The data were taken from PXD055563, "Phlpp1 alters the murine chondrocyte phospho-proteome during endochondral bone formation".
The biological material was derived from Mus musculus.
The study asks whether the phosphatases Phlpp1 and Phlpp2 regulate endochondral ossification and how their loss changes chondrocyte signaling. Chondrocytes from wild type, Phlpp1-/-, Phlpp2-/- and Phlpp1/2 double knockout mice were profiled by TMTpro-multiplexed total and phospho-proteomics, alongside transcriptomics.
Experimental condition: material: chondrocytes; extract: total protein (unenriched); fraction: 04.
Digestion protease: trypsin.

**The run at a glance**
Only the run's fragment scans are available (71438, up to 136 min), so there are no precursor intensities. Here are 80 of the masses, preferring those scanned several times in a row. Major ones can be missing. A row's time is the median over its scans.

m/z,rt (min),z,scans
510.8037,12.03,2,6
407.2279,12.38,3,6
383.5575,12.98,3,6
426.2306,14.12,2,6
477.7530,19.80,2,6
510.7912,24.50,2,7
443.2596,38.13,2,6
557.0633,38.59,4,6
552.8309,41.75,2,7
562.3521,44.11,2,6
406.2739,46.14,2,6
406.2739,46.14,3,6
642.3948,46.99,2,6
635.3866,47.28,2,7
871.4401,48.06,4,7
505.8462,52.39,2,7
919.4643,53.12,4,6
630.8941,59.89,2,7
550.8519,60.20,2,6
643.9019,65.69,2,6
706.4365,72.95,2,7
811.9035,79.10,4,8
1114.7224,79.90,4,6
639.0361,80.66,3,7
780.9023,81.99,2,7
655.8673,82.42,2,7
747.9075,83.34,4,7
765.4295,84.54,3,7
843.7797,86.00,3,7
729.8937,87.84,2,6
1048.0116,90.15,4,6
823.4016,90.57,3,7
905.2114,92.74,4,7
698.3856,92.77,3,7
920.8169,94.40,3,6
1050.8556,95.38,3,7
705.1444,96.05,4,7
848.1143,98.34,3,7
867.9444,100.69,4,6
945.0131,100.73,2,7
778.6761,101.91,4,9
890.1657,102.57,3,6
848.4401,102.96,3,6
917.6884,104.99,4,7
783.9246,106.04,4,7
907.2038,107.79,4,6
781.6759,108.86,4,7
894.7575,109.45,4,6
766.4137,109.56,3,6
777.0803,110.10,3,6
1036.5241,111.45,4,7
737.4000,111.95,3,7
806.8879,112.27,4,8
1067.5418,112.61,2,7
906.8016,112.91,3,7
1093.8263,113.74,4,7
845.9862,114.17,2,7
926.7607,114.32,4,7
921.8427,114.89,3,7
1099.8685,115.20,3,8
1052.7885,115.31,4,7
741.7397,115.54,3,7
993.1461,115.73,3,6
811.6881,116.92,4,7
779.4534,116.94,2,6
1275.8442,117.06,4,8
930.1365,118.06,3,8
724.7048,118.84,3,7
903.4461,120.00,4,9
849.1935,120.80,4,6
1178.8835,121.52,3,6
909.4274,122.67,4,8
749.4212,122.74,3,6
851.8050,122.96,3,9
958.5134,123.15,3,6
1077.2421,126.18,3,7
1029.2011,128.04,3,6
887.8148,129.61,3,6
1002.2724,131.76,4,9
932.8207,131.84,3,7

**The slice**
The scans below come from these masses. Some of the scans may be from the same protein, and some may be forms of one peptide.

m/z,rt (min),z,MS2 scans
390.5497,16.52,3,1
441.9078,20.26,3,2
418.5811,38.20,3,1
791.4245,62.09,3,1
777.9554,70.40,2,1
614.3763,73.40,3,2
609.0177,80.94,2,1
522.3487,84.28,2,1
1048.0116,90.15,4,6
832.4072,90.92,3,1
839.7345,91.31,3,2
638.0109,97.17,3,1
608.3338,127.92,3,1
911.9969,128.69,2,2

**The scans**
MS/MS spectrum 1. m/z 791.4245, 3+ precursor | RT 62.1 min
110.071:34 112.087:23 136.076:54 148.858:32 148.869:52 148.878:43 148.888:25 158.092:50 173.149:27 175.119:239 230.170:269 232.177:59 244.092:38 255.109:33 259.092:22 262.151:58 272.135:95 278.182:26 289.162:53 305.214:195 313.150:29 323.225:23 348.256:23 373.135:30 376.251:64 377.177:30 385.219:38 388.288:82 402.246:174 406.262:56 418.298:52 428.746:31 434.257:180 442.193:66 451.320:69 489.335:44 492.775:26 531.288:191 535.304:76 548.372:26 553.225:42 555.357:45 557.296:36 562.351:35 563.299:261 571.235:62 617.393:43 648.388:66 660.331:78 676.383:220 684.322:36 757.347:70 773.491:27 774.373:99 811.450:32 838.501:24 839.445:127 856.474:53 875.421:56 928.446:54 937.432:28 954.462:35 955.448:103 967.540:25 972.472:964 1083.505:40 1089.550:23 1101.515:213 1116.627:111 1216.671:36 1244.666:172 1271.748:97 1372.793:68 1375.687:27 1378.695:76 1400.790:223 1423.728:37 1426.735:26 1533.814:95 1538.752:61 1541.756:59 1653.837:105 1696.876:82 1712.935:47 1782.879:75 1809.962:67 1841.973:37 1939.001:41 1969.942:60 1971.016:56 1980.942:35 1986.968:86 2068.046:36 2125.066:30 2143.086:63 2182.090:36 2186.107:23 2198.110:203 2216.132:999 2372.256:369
Leading candidate: [TMTpro]-EELYK[TMTpro]EPTNEELNR
Assignment confidence: near certain
From: Nucleolar protein 6 (Nol6, Q8R5K4)
Marked peaks: 112.087: imm R-NH3; 136.076: imm Y; 158.092: y1-NH3; 175.119: y1; 244.092: internal NE; 259.092: internal EE; 272.135: y2-NH3; 289.162: y2; 305.214: whole tag; 313.150: internal PTN; 373.135: internal NEE; 385.219: y3-NH3; 402.246: y3; 406.262: a1; 434.257: b1; 442.193: internal EPTN; 531.288: y4; 535.304: a2; 562.351: internal K[TMTpro]E; 563.299: b2; 571.235: internal PTNEE; 648.388: a3; 660.331: y5; 676.383: b3; 684.322: internal PTNEEL; 757.347: y6-NH3; 774.373: y6; 811.450: a4; 838.501: internal ELYK[TMTpro]; 839.445: b4; 875.421: y7; 954.462: y8-H2O; 955.448: y8-NH3; 972.472: y8; 1083.505: y9-H2O; 1101.515: y9; 1271.748: b5; 1372.793: a6; 1400.790: b6; 1533.814: y10; 1696.876: y11; 1712.935: b9; 1809.962: y12; 1841.973: b10; 1939.001: y13; 1971.016: b11; 2372.256: p

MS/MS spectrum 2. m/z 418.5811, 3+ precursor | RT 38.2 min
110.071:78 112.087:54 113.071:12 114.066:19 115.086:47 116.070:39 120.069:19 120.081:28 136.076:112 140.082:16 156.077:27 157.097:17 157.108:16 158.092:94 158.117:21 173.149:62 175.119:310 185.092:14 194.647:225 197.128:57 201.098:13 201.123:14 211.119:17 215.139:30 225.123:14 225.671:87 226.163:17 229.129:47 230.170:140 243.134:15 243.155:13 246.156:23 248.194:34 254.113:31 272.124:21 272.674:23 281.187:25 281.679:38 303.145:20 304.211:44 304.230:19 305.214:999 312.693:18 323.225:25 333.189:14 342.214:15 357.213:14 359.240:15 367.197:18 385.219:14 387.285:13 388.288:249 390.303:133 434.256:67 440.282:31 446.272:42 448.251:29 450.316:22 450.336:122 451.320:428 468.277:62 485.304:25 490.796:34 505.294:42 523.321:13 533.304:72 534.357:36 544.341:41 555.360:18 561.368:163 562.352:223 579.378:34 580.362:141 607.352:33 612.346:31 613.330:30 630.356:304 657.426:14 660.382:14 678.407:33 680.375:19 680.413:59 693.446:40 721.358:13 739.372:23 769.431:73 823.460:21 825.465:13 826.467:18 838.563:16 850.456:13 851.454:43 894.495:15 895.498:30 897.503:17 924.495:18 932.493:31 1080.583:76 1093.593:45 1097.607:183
Leading candidate: [TMTpro]-YRPSSLAR
Assignment confidence: near certain
From: Replication factor C subunit 3 (Rfc3, Q8R323)
Marked peaks: 112.087: imm R-NH3; 136.076: imm Y; 157.108: y1-H2O; 158.092: y1-NH3; 175.119: y1; 229.129: y2-NH3; 246.156: y2; 254.113: internal PSS-H2O; 272.124: internal PSS; 305.214: whole tag; 312.693: b2²⁺; 342.214: y3-NH3; 359.240: y3; 385.219: y7-NH3²⁺; 440.282: a1; 446.272: y4; 448.251: b5²⁺; 468.277: b1; 533.304: y5; 607.352: b2-NH3; 612.346: y6-H2O; 613.330: y6-NH3; 630.356: y6; 769.431: y7-NH3; 895.498: b5

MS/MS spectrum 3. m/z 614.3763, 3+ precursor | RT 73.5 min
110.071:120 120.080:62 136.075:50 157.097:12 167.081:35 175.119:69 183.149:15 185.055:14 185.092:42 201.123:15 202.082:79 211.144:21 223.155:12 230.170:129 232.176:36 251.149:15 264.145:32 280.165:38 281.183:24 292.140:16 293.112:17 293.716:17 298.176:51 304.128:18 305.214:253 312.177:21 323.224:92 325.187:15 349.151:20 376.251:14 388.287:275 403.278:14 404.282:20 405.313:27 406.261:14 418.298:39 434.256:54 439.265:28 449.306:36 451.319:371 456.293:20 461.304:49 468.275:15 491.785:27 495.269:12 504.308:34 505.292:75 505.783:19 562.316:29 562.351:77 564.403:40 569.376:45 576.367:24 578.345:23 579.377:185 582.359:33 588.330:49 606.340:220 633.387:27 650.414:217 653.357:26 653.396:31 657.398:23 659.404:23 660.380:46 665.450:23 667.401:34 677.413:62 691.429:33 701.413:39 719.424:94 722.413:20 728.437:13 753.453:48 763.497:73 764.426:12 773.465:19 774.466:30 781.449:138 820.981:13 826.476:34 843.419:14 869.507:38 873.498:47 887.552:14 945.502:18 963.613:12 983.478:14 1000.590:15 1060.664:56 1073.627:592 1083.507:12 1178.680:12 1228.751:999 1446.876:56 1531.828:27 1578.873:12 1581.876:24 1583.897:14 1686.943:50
Leading candidate: SNFK[TMTpro]PSLLAQK[TMTpro]
Assignment confidence: near certain
From: AP-2 complex subunit mu (Ap2m1, P84091)
Marked peaks: 120.080: imm F; 185.055: b2-NH3; 202.082: b2; 280.165: internal PSL-H2O; 298.176: internal PSL; 305.214: whole tag; 349.151: b3; 451.319: y1; 562.351: y2-NH3; 579.377: y2; 633.387: y3-NH3; 650.414: y3; 753.453: a4; 763.497: y4; 764.426: b4-NH3; 781.449: b4; 963.613: y6; 1060.664: y7

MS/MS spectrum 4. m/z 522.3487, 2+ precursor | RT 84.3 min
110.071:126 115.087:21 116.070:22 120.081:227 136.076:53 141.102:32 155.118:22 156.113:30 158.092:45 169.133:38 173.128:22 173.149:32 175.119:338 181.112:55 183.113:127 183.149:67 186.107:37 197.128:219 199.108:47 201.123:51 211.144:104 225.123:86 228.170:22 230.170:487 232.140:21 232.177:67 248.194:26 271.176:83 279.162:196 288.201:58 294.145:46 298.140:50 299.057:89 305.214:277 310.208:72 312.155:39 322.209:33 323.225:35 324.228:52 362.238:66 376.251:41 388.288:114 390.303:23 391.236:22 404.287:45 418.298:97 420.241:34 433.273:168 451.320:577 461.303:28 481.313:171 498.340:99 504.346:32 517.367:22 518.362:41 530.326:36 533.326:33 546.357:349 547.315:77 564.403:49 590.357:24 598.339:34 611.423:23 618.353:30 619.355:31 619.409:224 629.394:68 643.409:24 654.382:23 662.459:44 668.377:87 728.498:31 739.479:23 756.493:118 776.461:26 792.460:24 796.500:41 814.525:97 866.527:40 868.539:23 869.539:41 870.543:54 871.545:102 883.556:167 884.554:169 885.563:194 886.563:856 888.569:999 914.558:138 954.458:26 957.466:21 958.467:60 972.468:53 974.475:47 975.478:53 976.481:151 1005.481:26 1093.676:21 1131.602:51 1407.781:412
Leading candidate: [TMTpro]-GALPLLR
Assignment confidence: very likely
From: Solute carrier family 12 member 9 (Slc12a9, Q99MR3)
Marked peaks: 158.092: y1-NH3; 175.119: y1; 271.176: y2-NH3; 288.201: y2; 305.214: whole tag; 362.238: b1; 433.273: b2; 481.313: y4-NH3; 498.340: y4; 518.362: a3; 546.357: b3; 611.423: y5; 643.409: b4; 728.498: a5; 756.493: b5

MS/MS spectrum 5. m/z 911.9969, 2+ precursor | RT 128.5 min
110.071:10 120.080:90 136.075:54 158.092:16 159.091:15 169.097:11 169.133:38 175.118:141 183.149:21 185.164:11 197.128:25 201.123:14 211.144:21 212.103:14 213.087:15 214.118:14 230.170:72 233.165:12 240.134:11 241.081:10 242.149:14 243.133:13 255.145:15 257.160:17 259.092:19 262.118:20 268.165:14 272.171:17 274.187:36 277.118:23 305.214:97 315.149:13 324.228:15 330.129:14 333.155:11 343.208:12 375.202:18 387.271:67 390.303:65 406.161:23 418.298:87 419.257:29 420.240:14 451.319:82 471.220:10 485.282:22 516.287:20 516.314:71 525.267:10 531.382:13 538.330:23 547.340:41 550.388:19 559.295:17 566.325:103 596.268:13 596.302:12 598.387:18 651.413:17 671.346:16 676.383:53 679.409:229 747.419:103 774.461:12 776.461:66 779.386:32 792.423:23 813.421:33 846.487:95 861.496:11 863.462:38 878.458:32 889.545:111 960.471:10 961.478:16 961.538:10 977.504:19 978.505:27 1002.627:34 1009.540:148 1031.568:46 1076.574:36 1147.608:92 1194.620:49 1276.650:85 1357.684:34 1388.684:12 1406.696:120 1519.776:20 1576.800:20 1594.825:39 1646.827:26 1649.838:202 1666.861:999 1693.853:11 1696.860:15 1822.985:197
Leading candidate: [TMTpro]-IEEAVNAFEELVR
Assignment confidence: near certain
From: Aspartyl/asparaginyl beta-hydroxylase (Asph, Q8BSY0)
Marked peaks: 120.080: imm F; 158.092: y1-NH3; 175.118: y1; 257.160: y2-NH3; 274.187: y2; 305.214: whole tag; 330.129: internal EEA; 333.155: internal NAF; 387.271: y3; 390.303: a1; 406.161: internal FEE; 418.298: b1; 516.314: y4; 547.340: b2; 676.383: b3; 747.419: b4; 792.423: y6; 846.487: b5; 863.462: y7; 960.471: y8-NH3; 977.504: y8; 1031.568: b7; 1076.574: y9; 1147.608: y10; 1276.650: y11; 1822.985: p

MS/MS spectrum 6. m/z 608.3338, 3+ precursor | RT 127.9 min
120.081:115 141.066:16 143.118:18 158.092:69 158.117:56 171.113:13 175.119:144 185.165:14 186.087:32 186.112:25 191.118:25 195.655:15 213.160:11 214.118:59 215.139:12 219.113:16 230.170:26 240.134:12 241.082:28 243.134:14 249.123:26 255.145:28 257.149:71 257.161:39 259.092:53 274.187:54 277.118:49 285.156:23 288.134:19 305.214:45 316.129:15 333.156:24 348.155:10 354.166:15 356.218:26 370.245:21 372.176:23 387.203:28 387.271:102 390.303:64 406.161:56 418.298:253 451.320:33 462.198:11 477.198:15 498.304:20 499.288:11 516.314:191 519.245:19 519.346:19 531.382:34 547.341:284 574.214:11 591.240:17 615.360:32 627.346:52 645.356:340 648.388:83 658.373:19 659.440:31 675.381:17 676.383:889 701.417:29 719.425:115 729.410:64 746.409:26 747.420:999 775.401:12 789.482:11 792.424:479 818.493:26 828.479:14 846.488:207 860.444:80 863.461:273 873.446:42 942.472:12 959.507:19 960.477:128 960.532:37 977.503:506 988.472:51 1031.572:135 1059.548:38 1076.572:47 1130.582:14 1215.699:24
Same neutral mass as scan 5, at another charge. Recurring here: scan 5's y1, y2, y3, y4, y6, y7, y8 and y9.
Leading candidate: [TMTpro]-IEEAVNAFEELVR
Assignment confidence: near certain
From: Aspartyl/asparaginyl beta-hydroxylase (Asph, Q8BSY0)
Marked peaks: 120.081: imm F; 143.118: internal AV-CO; 158.092: y1-NH3; 171.113: internal AV; 175.119: y1; 185.165: internal LV-CO; 186.087: internal NA; 191.118: internal AF-CO; 213.160: internal LV; 214.118: internal VN; 215.139: internal EL-CO; 219.113: internal AF; 241.082: internal EE-H2O; 243.134: internal EL; 249.123: internal FE-CO; 257.161: y2-NH3; 259.092: internal EE; 274.187: y2; 277.118: internal FE; 285.156: internal AVN; 305.214: whole tag; 333.156: internal NAF; 348.155: internal AFE; 354.166: internal EEL-H2O; 370.245: y3-NH3; 372.176: internal EEL; 387.271: y3; 390.303: a1; 406.161: internal FEE; 418.298: b1; 462.198: internal NAFE; 477.198: internal AFEE; 498.304: y4-H2O; 499.288: y4-NH3; 516.314: y4; 519.245: internal FEEL; 519.346: a2; 547.341: b2; 627.346: y5-H2O; 645.356: y5; 648.388: a3; 658.373: b3-H2O; 676.383: b3; 719.425: a4; 729.410: b4-H2O; 747.420: b4; 775.401: y6-NH3; 792.424: y6; 818.493: a5; 828.479: b5-H2O; 846.488: b5; 863.461: y7; 960.477: y8-NH3; 960.532: b6; 977.503: y8; 1031.572: b7; 1059.548: y9-NH3; 1076.572: y9; 1130.582: y10-NH3

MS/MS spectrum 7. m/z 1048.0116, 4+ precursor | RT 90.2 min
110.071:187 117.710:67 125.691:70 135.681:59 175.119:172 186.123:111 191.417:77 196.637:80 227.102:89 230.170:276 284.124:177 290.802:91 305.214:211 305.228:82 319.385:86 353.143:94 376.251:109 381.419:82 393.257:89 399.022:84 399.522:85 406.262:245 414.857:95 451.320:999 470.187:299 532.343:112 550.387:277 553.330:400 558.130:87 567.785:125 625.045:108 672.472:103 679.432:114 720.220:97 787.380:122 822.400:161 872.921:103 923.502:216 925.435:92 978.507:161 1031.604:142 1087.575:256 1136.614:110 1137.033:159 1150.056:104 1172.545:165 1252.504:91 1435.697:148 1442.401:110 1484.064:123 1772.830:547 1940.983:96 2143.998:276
Leading candidate: [TMTpro]-TFPPEEEAETHAELEEQAPEGADIQNVEDEVK[TMTpro]
Assignment confidence: very likely
From: Aspartyl/asparaginyl beta-hydroxylase (Asph, Q8BSY0)
Marked peaks: 110.071: imm H; 227.102: internal PE; 284.124: internal PEG; 305.214: whole tag; 406.262: b1; 451.320: y1; 470.187: internal PEGAD; 550.387: y2; 553.330: b2; 679.432: y3; 822.400: b12²⁺; 923.502: y5; 1136.614: y7; 1435.697: b10; 1772.830: b13; 2143.998: b16

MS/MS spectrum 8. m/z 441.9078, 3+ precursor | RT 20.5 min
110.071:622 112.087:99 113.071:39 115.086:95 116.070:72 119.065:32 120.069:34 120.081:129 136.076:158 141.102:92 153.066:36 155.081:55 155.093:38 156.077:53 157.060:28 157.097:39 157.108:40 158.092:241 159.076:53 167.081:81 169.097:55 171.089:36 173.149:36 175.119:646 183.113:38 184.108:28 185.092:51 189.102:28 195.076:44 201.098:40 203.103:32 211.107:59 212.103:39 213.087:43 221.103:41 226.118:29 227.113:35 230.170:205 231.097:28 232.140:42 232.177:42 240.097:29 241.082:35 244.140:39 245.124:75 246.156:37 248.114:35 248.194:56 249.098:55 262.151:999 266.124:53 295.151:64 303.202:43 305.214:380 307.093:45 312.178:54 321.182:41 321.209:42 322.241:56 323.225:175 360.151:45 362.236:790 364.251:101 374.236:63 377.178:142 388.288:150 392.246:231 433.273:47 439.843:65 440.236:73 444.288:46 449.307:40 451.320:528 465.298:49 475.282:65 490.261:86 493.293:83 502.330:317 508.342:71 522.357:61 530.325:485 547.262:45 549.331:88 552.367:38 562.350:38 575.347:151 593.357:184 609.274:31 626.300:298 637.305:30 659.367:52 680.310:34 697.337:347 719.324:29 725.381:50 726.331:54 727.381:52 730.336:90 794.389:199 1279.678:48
Leading candidate: [TMTpro]-GPAPAGEQHR
Assignment confidence: near certain
From: Nucleolar protein 6 (Nol6, Q8R5K4)
Marked peaks: 110.071: imm H; 112.087: imm R-NH3; 157.108: y1-H2O; 158.092: y1-NH3; 175.119: y1; 226.118: internal PAG; 295.151: y2-NH3; 305.214: whole tag; 312.178: y2; 362.236: b1; 440.236: y3; 502.330: a3; 530.325: b3; 609.274: y5-NH3; 626.300: y5; 680.310: y6-NH3; 697.337: y6; 794.389: y7

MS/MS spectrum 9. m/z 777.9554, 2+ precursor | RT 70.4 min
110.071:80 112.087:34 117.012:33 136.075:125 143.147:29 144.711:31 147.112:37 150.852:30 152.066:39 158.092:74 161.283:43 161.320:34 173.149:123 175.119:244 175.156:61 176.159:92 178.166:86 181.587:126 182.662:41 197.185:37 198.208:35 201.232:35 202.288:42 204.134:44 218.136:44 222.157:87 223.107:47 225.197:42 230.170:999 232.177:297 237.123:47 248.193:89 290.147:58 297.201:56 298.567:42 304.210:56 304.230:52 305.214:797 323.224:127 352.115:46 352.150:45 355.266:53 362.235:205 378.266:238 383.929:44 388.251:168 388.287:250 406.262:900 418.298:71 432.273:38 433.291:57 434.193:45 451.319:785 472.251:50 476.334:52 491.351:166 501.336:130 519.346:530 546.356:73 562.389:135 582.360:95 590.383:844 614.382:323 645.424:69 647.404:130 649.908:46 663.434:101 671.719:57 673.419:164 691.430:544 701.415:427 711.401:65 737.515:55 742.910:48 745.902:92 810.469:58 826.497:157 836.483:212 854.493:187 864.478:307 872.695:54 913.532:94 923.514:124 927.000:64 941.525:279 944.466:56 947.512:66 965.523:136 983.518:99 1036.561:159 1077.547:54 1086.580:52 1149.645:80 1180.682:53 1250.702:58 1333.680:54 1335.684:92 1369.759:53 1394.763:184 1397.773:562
Leading candidate: [TMTpro]-TLATYSYK[TMTpro]
Assignment confidence: near certain
From: Cell division cycle protein 16 homolog (Cdc16, Q8R349)
Marked peaks: 136.075: imm Y; 305.214: whole tag; 352.150: internal TYS; 378.266: a1; 406.262: b1; 451.319: y1; 491.351: a2; 501.336: b2-H2O; 519.346: b2; 562.389: a3; 590.383: b3; 614.382: y2; 663.434: a4; 673.419: b4-H2O; 691.430: b4; 701.415: y3; 826.497: a5; 836.483: b5-H2O; 854.493: b5; 864.478: y4; 913.532: a6; 923.514: b6-H2O; 941.525: b6; 947.512: y5-H2O; 965.523: y5; 1036.561: y6; 1086.580: b7-H2O; 1149.645: y7

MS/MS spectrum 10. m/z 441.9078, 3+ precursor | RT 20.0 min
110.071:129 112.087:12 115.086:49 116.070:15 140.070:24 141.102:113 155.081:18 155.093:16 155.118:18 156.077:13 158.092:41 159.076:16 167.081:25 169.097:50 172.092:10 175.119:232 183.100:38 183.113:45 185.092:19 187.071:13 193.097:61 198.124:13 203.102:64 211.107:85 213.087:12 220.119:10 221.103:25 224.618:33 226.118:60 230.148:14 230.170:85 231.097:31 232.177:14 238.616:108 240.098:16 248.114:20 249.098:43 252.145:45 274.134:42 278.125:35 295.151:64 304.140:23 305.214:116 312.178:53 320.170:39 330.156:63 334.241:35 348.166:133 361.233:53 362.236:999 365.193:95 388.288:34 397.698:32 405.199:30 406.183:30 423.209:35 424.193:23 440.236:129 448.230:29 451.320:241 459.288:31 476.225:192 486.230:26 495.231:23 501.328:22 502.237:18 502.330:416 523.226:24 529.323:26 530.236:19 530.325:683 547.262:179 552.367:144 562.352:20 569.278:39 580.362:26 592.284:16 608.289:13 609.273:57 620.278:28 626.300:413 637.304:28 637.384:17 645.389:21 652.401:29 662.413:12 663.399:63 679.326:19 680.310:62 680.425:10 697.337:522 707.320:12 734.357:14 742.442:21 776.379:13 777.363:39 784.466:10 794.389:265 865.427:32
The same precursor as scan 8. The peaks in common include scan 8's b1, b3, y1, y2, y3, y5, y6 and y7.
Leading candidate: [TMTpro]-GPAPAGEQHR
Assignment confidence: near certain
From: Nucleolar protein 6 (Nol6, Q8R5K4)
Marked peaks: 110.071: imm H; 112.087: imm R-NH3; 141.102: internal PA-CO; 158.092: y1-NH3; 159.076: internal GE-CO; 169.097: internal PA; 175.119: y1; 187.071: internal GE; 226.118: internal PAG; 295.151: y2-NH3; 305.214: whole tag; 312.178: y2; 334.241: a1; 362.236: b1; 397.698: y7²⁺; 423.209: y3-NH3; 440.236: y3; 459.288: b2; 502.330: a3; 530.325: b3; 569.278: y4; 608.289: y5-H2O; 609.273: y5-NH3; 620.278: internal PAGEQH; 626.300: y5; 679.326: y6-H2O; 680.310: y6-NH3; 697.337: y6; 776.379: y7-H2O; 777.363: y7-NH3; 794.389: y7; 865.427: y8

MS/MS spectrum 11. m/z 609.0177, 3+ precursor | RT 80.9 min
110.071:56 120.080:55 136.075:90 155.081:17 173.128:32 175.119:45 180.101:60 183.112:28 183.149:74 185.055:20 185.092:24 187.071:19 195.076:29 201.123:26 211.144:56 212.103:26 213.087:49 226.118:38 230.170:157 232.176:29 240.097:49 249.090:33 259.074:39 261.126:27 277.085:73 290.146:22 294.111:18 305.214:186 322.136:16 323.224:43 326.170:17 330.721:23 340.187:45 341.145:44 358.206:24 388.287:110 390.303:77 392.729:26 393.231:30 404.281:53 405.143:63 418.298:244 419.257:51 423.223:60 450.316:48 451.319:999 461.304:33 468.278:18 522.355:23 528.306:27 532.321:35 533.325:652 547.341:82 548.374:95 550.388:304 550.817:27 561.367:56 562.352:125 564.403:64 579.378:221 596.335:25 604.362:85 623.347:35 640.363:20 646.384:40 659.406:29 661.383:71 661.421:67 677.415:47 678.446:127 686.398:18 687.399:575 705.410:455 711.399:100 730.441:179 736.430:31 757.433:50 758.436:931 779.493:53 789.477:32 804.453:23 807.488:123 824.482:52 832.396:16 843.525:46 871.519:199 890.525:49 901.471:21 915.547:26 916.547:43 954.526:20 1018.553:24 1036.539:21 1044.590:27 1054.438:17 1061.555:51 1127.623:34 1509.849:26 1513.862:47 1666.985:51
Leading candidate: [TMTpro]-LDPGAIM[Oxidation]EQVK[TMTpro]
Assignment confidence: near certain
From: Mitochondrial import inner membrane translocase subunit Tim13 (Timm13, P62075)
Marked peaks: 155.081: internal PG; 185.092: internal DP-CO; 213.087: internal DP; 226.118: internal PGA; 249.090: internal M[Oxidation]E-CO; 259.074: internal M[Oxidation]E-H2O; 261.126: internal IM[Oxidation]; 277.085: internal M[Oxidation]E; 305.214: whole tag; 341.145: internal DPGA; 390.303: a1; 405.143: internal M[Oxidation]EQ; 418.298: b1; 451.319: y1; 533.325: b2; 550.388: y2; 659.406: a4; 661.421: y3-NH3; 678.446: y3; 687.399: b4; 730.441: a5; 758.436: b5; 789.477: y4-H2O; 807.488: y4; 843.525: a6; 871.519: b6; 890.525: y5-CH4SO; 954.526: y5; 1018.553: b7
Likely interfering peptide: [TMTpro]-IEGTPLETVQK[TMTpro] [z=3] - 547.341: b2; 579.378: y2; 604.362: b3; 705.410: b4; 779.493: y4; 915.547: b6; 1044.590: b7

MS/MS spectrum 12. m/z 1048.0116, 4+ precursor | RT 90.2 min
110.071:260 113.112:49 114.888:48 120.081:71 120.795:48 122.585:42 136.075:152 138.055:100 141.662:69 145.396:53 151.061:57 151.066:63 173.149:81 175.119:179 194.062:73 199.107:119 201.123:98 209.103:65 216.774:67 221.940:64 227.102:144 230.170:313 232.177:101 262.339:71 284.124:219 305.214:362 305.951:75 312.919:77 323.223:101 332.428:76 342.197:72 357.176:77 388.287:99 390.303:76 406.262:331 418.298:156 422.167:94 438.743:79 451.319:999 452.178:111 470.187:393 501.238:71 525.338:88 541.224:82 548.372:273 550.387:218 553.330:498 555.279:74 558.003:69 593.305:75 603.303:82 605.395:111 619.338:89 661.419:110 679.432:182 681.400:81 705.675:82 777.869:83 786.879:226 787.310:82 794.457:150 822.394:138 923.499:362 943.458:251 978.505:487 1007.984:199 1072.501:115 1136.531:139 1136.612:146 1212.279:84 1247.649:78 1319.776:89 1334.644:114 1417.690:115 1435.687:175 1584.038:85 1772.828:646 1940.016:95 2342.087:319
Same precursor as scan 7 and at about the same time. Shared peaks include that scan's b10, b12²⁺, b13, y1, y2, y3, y5 and y7.
Leading candidate: [TMTpro]-TFPPEEEAETHAELEEQAPEGADIQNVEDEVK[TMTpro]
Assignment confidence: near certain
From: Aspartyl/asparaginyl beta-hydroxylase (Asph, Q8BSY0)
Marked peaks: 110.071: imm H; 120.081: imm F; 199.107: internal PE-CO; 209.103: internal HA; 227.102: internal PE; 284.124: internal PEG; 305.214: whole tag; 357.176: internal DIQ; 406.262: b1; 451.319: y1; 470.187: internal PEGAD; 525.338: a2; 550.387: y2; 553.330: b2; 661.419: y3-H2O; 679.432: y3; 777.869: b11-H2O²⁺; 786.879: b11²⁺; 794.457: y4; 822.394: b12²⁺; 923.499: y5; 943.458: b14²⁺; 1007.984: b15²⁺; 1072.501: b16²⁺; 1136.531: b17²⁺; 1136.612: y7; 1247.649: y8-NH3; 1334.644: b9; 1417.690: b10-H2O; 1435.687: b10; 1772.828: b13

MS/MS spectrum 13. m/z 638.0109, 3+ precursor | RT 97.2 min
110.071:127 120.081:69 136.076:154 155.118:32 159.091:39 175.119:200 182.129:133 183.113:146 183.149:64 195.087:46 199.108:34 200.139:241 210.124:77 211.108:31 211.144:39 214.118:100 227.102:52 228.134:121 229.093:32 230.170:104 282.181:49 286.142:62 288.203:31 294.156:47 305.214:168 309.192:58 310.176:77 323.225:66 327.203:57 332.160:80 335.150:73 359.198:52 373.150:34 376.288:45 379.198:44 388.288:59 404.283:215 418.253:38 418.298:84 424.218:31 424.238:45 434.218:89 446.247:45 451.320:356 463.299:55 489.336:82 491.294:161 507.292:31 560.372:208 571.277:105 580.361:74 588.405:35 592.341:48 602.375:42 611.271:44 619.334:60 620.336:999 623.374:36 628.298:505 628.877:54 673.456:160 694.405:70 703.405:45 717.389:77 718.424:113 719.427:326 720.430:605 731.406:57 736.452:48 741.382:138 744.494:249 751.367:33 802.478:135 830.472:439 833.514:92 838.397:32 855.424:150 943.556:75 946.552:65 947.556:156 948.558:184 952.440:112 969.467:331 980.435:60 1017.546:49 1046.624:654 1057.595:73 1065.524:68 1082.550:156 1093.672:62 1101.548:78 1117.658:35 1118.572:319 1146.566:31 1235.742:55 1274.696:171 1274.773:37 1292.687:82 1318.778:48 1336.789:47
Leading candidate: [TMTpro]-WEPLLNNLGHVC[Carbamidomethyl]R
Assignment confidence: near certain
From: Cell division cycle protein 16 homolog (Cdc16, Q8R349)
Marked peaks: 110.071: imm H; 159.091: imm W; 175.119: y1; 286.142: y4²⁺; 294.156: internal GHV; 305.214: whole tag; 335.150: y2; 434.218: y3; 463.299: a1; 491.294: b1; 571.277: y4; 592.341: a2; 611.271: y5-NH3; 620.336: b2; 628.298: y5; 717.389: b3; 741.382: y6; 802.478: a4; 830.472: b4; 838.397: y7-NH3; 855.424: y7; 943.556: b5; 952.440: y8-NH3; 969.467: y8; 1057.595: b6; 1065.524: y9-NH3; 1082.550: y9; 1292.687: y11

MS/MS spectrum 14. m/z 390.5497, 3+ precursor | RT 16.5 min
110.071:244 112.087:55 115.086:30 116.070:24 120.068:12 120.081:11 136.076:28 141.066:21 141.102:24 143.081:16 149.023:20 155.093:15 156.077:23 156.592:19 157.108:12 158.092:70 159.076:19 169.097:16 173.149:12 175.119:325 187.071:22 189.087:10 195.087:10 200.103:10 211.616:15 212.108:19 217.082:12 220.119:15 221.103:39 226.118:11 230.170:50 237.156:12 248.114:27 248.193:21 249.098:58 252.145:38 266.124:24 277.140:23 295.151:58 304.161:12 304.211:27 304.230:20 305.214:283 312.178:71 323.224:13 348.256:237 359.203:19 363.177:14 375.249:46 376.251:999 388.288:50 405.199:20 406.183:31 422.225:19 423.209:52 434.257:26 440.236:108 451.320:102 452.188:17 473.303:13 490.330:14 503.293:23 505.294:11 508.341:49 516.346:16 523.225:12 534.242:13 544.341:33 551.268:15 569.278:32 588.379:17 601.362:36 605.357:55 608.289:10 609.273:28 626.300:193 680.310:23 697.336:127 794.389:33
Against scan 8, this peptide measures about 154.07 Da lighter. Shared peaks include that scan's y1, y2, y3, y5, y6 and y7. Shifted by that mass: scan 8's b3 to 376.251 (b1 here).
Leading candidate: [TMTpro]-APAGEQHR
Assignment confidence: near certain
From: Nucleolar protein 6 (Nol6, Q8R5K4)
Marked peaks: 110.071: imm H; 112.087: imm R-NH3; 141.102: internal PA-CO; 156.592: y2²⁺; 157.108: y1-H2O; 158.092: y1-NH3; 159.076: internal GE-CO; 169.097: internal PA; 175.119: y1; 187.071: internal GE; 212.108: y3-NH3²⁺; 226.118: internal PAG; 266.124: internal QH; 295.151: y2-NH3; 305.214: whole tag; 312.178: y2; 348.256: a1; 376.251: b1; 422.225: y3-H2O; 423.209: y3-NH3; 440.236: y3; 452.188: internal GEQH; 473.303: b2; 516.346: a3; 544.341: b3; 551.268: y4-H2O; 569.278: y4; 601.362: b4; 608.289: y5-H2O; 609.273: y5-NH3; 626.300: y5; 680.310: y6-NH3; 697.336: y6; 794.389: y7

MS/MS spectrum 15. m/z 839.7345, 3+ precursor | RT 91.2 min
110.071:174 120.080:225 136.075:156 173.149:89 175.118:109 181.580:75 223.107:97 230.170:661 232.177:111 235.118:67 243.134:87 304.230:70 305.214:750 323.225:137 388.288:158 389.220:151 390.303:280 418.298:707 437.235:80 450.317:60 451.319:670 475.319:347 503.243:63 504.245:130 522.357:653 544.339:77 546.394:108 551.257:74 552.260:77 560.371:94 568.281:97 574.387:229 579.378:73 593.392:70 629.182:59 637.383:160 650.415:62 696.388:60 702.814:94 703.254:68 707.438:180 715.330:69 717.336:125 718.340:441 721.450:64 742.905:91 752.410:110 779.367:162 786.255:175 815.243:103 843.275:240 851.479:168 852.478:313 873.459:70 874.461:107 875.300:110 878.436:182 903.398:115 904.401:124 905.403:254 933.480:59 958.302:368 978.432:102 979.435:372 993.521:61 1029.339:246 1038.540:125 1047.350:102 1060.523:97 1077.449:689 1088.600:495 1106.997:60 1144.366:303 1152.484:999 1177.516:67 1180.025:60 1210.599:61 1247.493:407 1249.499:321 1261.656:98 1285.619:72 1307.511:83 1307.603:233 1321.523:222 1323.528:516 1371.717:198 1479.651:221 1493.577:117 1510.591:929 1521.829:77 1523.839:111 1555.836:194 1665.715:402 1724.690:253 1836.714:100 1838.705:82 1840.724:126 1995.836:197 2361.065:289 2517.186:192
Leading candidate: no confident match

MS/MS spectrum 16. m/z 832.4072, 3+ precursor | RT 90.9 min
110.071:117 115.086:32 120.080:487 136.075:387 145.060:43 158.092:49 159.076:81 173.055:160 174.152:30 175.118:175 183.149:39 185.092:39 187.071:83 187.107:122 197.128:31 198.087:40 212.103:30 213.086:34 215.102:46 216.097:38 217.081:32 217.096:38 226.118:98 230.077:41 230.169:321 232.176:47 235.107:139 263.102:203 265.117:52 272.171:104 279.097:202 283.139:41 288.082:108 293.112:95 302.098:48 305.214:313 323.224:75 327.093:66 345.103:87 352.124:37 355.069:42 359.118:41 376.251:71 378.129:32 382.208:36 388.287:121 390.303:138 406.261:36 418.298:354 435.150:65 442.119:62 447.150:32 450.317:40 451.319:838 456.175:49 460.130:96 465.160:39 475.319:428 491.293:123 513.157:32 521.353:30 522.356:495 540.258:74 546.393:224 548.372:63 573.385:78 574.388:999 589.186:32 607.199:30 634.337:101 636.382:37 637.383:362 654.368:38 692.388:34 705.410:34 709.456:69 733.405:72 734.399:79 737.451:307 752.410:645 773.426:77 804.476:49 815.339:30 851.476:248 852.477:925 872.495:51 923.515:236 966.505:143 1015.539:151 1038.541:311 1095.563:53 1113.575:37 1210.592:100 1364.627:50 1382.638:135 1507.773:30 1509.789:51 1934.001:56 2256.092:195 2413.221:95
Leading candidate: [TMTpro]-LGVYDADGDGDFDVDDAK[TMTpro]
Assignment confidence: near certain
From: Aspartyl/asparaginyl beta-hydroxylase (Asph, Q8BSY0)
Marked peaks: 120.080: imm F; 136.075: imm Y; 145.060: internal DG-CO; 159.076: internal DA-CO; 173.055: internal DG; 187.071: internal DA; 187.107: internal DV-CO; 215.102: internal DV; 230.077: internal GDG; 235.107: internal DF-CO; 263.102: internal DF; 279.097: internal YD; 288.082: internal DGD; 302.098: internal DAD; 305.214: whole tag; 345.103: internal DGDG; 359.118: internal DADG; 378.129: internal DFD; 390.303: a1; 418.298: b1; 435.150: internal DGDF; 451.319: y1; 465.160: internal YDAD; 475.319: b2; 522.356: y2; 546.393: a3; 574.388: b3; 637.383: y3; 709.456: a4; 734.399: y4-H2O; 737.451: b4; 752.410: y4; 851.476: y5; 852.477: b5; 923.515: b6; 966.505: y6; 1038.541: b7; 1095.563: b8; 1113.575: y7; 1210.592: b9; 1364.627: b11-H2O; 1382.638: b11

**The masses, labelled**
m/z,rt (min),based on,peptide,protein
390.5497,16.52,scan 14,[TMTpro]-APAGEQHR,Nol6
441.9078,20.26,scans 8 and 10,[TMTpro]-GPAPAGEQHR,Nol6
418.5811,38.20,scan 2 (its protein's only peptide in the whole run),[TMTpro]-YRPSSLAR,Rfc3 (rests on one peptide)
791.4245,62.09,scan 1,[TMTpro]-EELYK[TMTpro]EPTNEELNR,Nol6
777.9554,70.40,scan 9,[TMTpro]-TLATYSYK[TMTpro],Cdc16
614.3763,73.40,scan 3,SNFK[TMTpro]PSLLAQK[TMTpro],Ap2m1
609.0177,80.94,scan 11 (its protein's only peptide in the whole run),[TMTpro]-LDPGAIM[Oxidation]EQVK[TMTpro],Timm13 (rests on one peptide)
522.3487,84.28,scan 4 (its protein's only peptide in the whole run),[TMTpro]-GALPLLR,Slc12a9 (rests on one peptide)
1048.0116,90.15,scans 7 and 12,[TMTpro]-TFPPEEEAETHAELEEQAPEGADIQNVEDEVK[TMTpro],Asph
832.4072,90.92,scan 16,[TMTpro]-LGVYDADGDGDFDVDDAK[TMTpro],Asph
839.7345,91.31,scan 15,unlabelled,-
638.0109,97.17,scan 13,[TMTpro]-WEPLLNNLGHVC[Carbamidomethyl]R,Cdc16
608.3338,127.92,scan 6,[TMTpro]-IEEAVNAFEELVR,Asph
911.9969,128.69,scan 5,[TMTpro]-IEEAVNAFEELVR,Asph

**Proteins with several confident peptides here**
- Scans 1, 8, 10 and 14: 3 peptides of Nucleolar protein 6 (Nol6, Q8R5K4). These scans cover residues 13-22 and 67-80 of its 1152 residues.
- Scans 5, 6, 7, 12 and 16: 3 peptides of Aspartyl/asparaginyl beta-hydroxylase (Asph, Q8BSY0). These scans cover residues 96-113, 127-158 and 340-352 of its 741 residues.
- Scans 9 and 13: 2 peptides of Cell division cycle protein 16 homolog (Cdc16, Q8R349). These scans cover residues 147-154 and 444-456 of its 620 residues.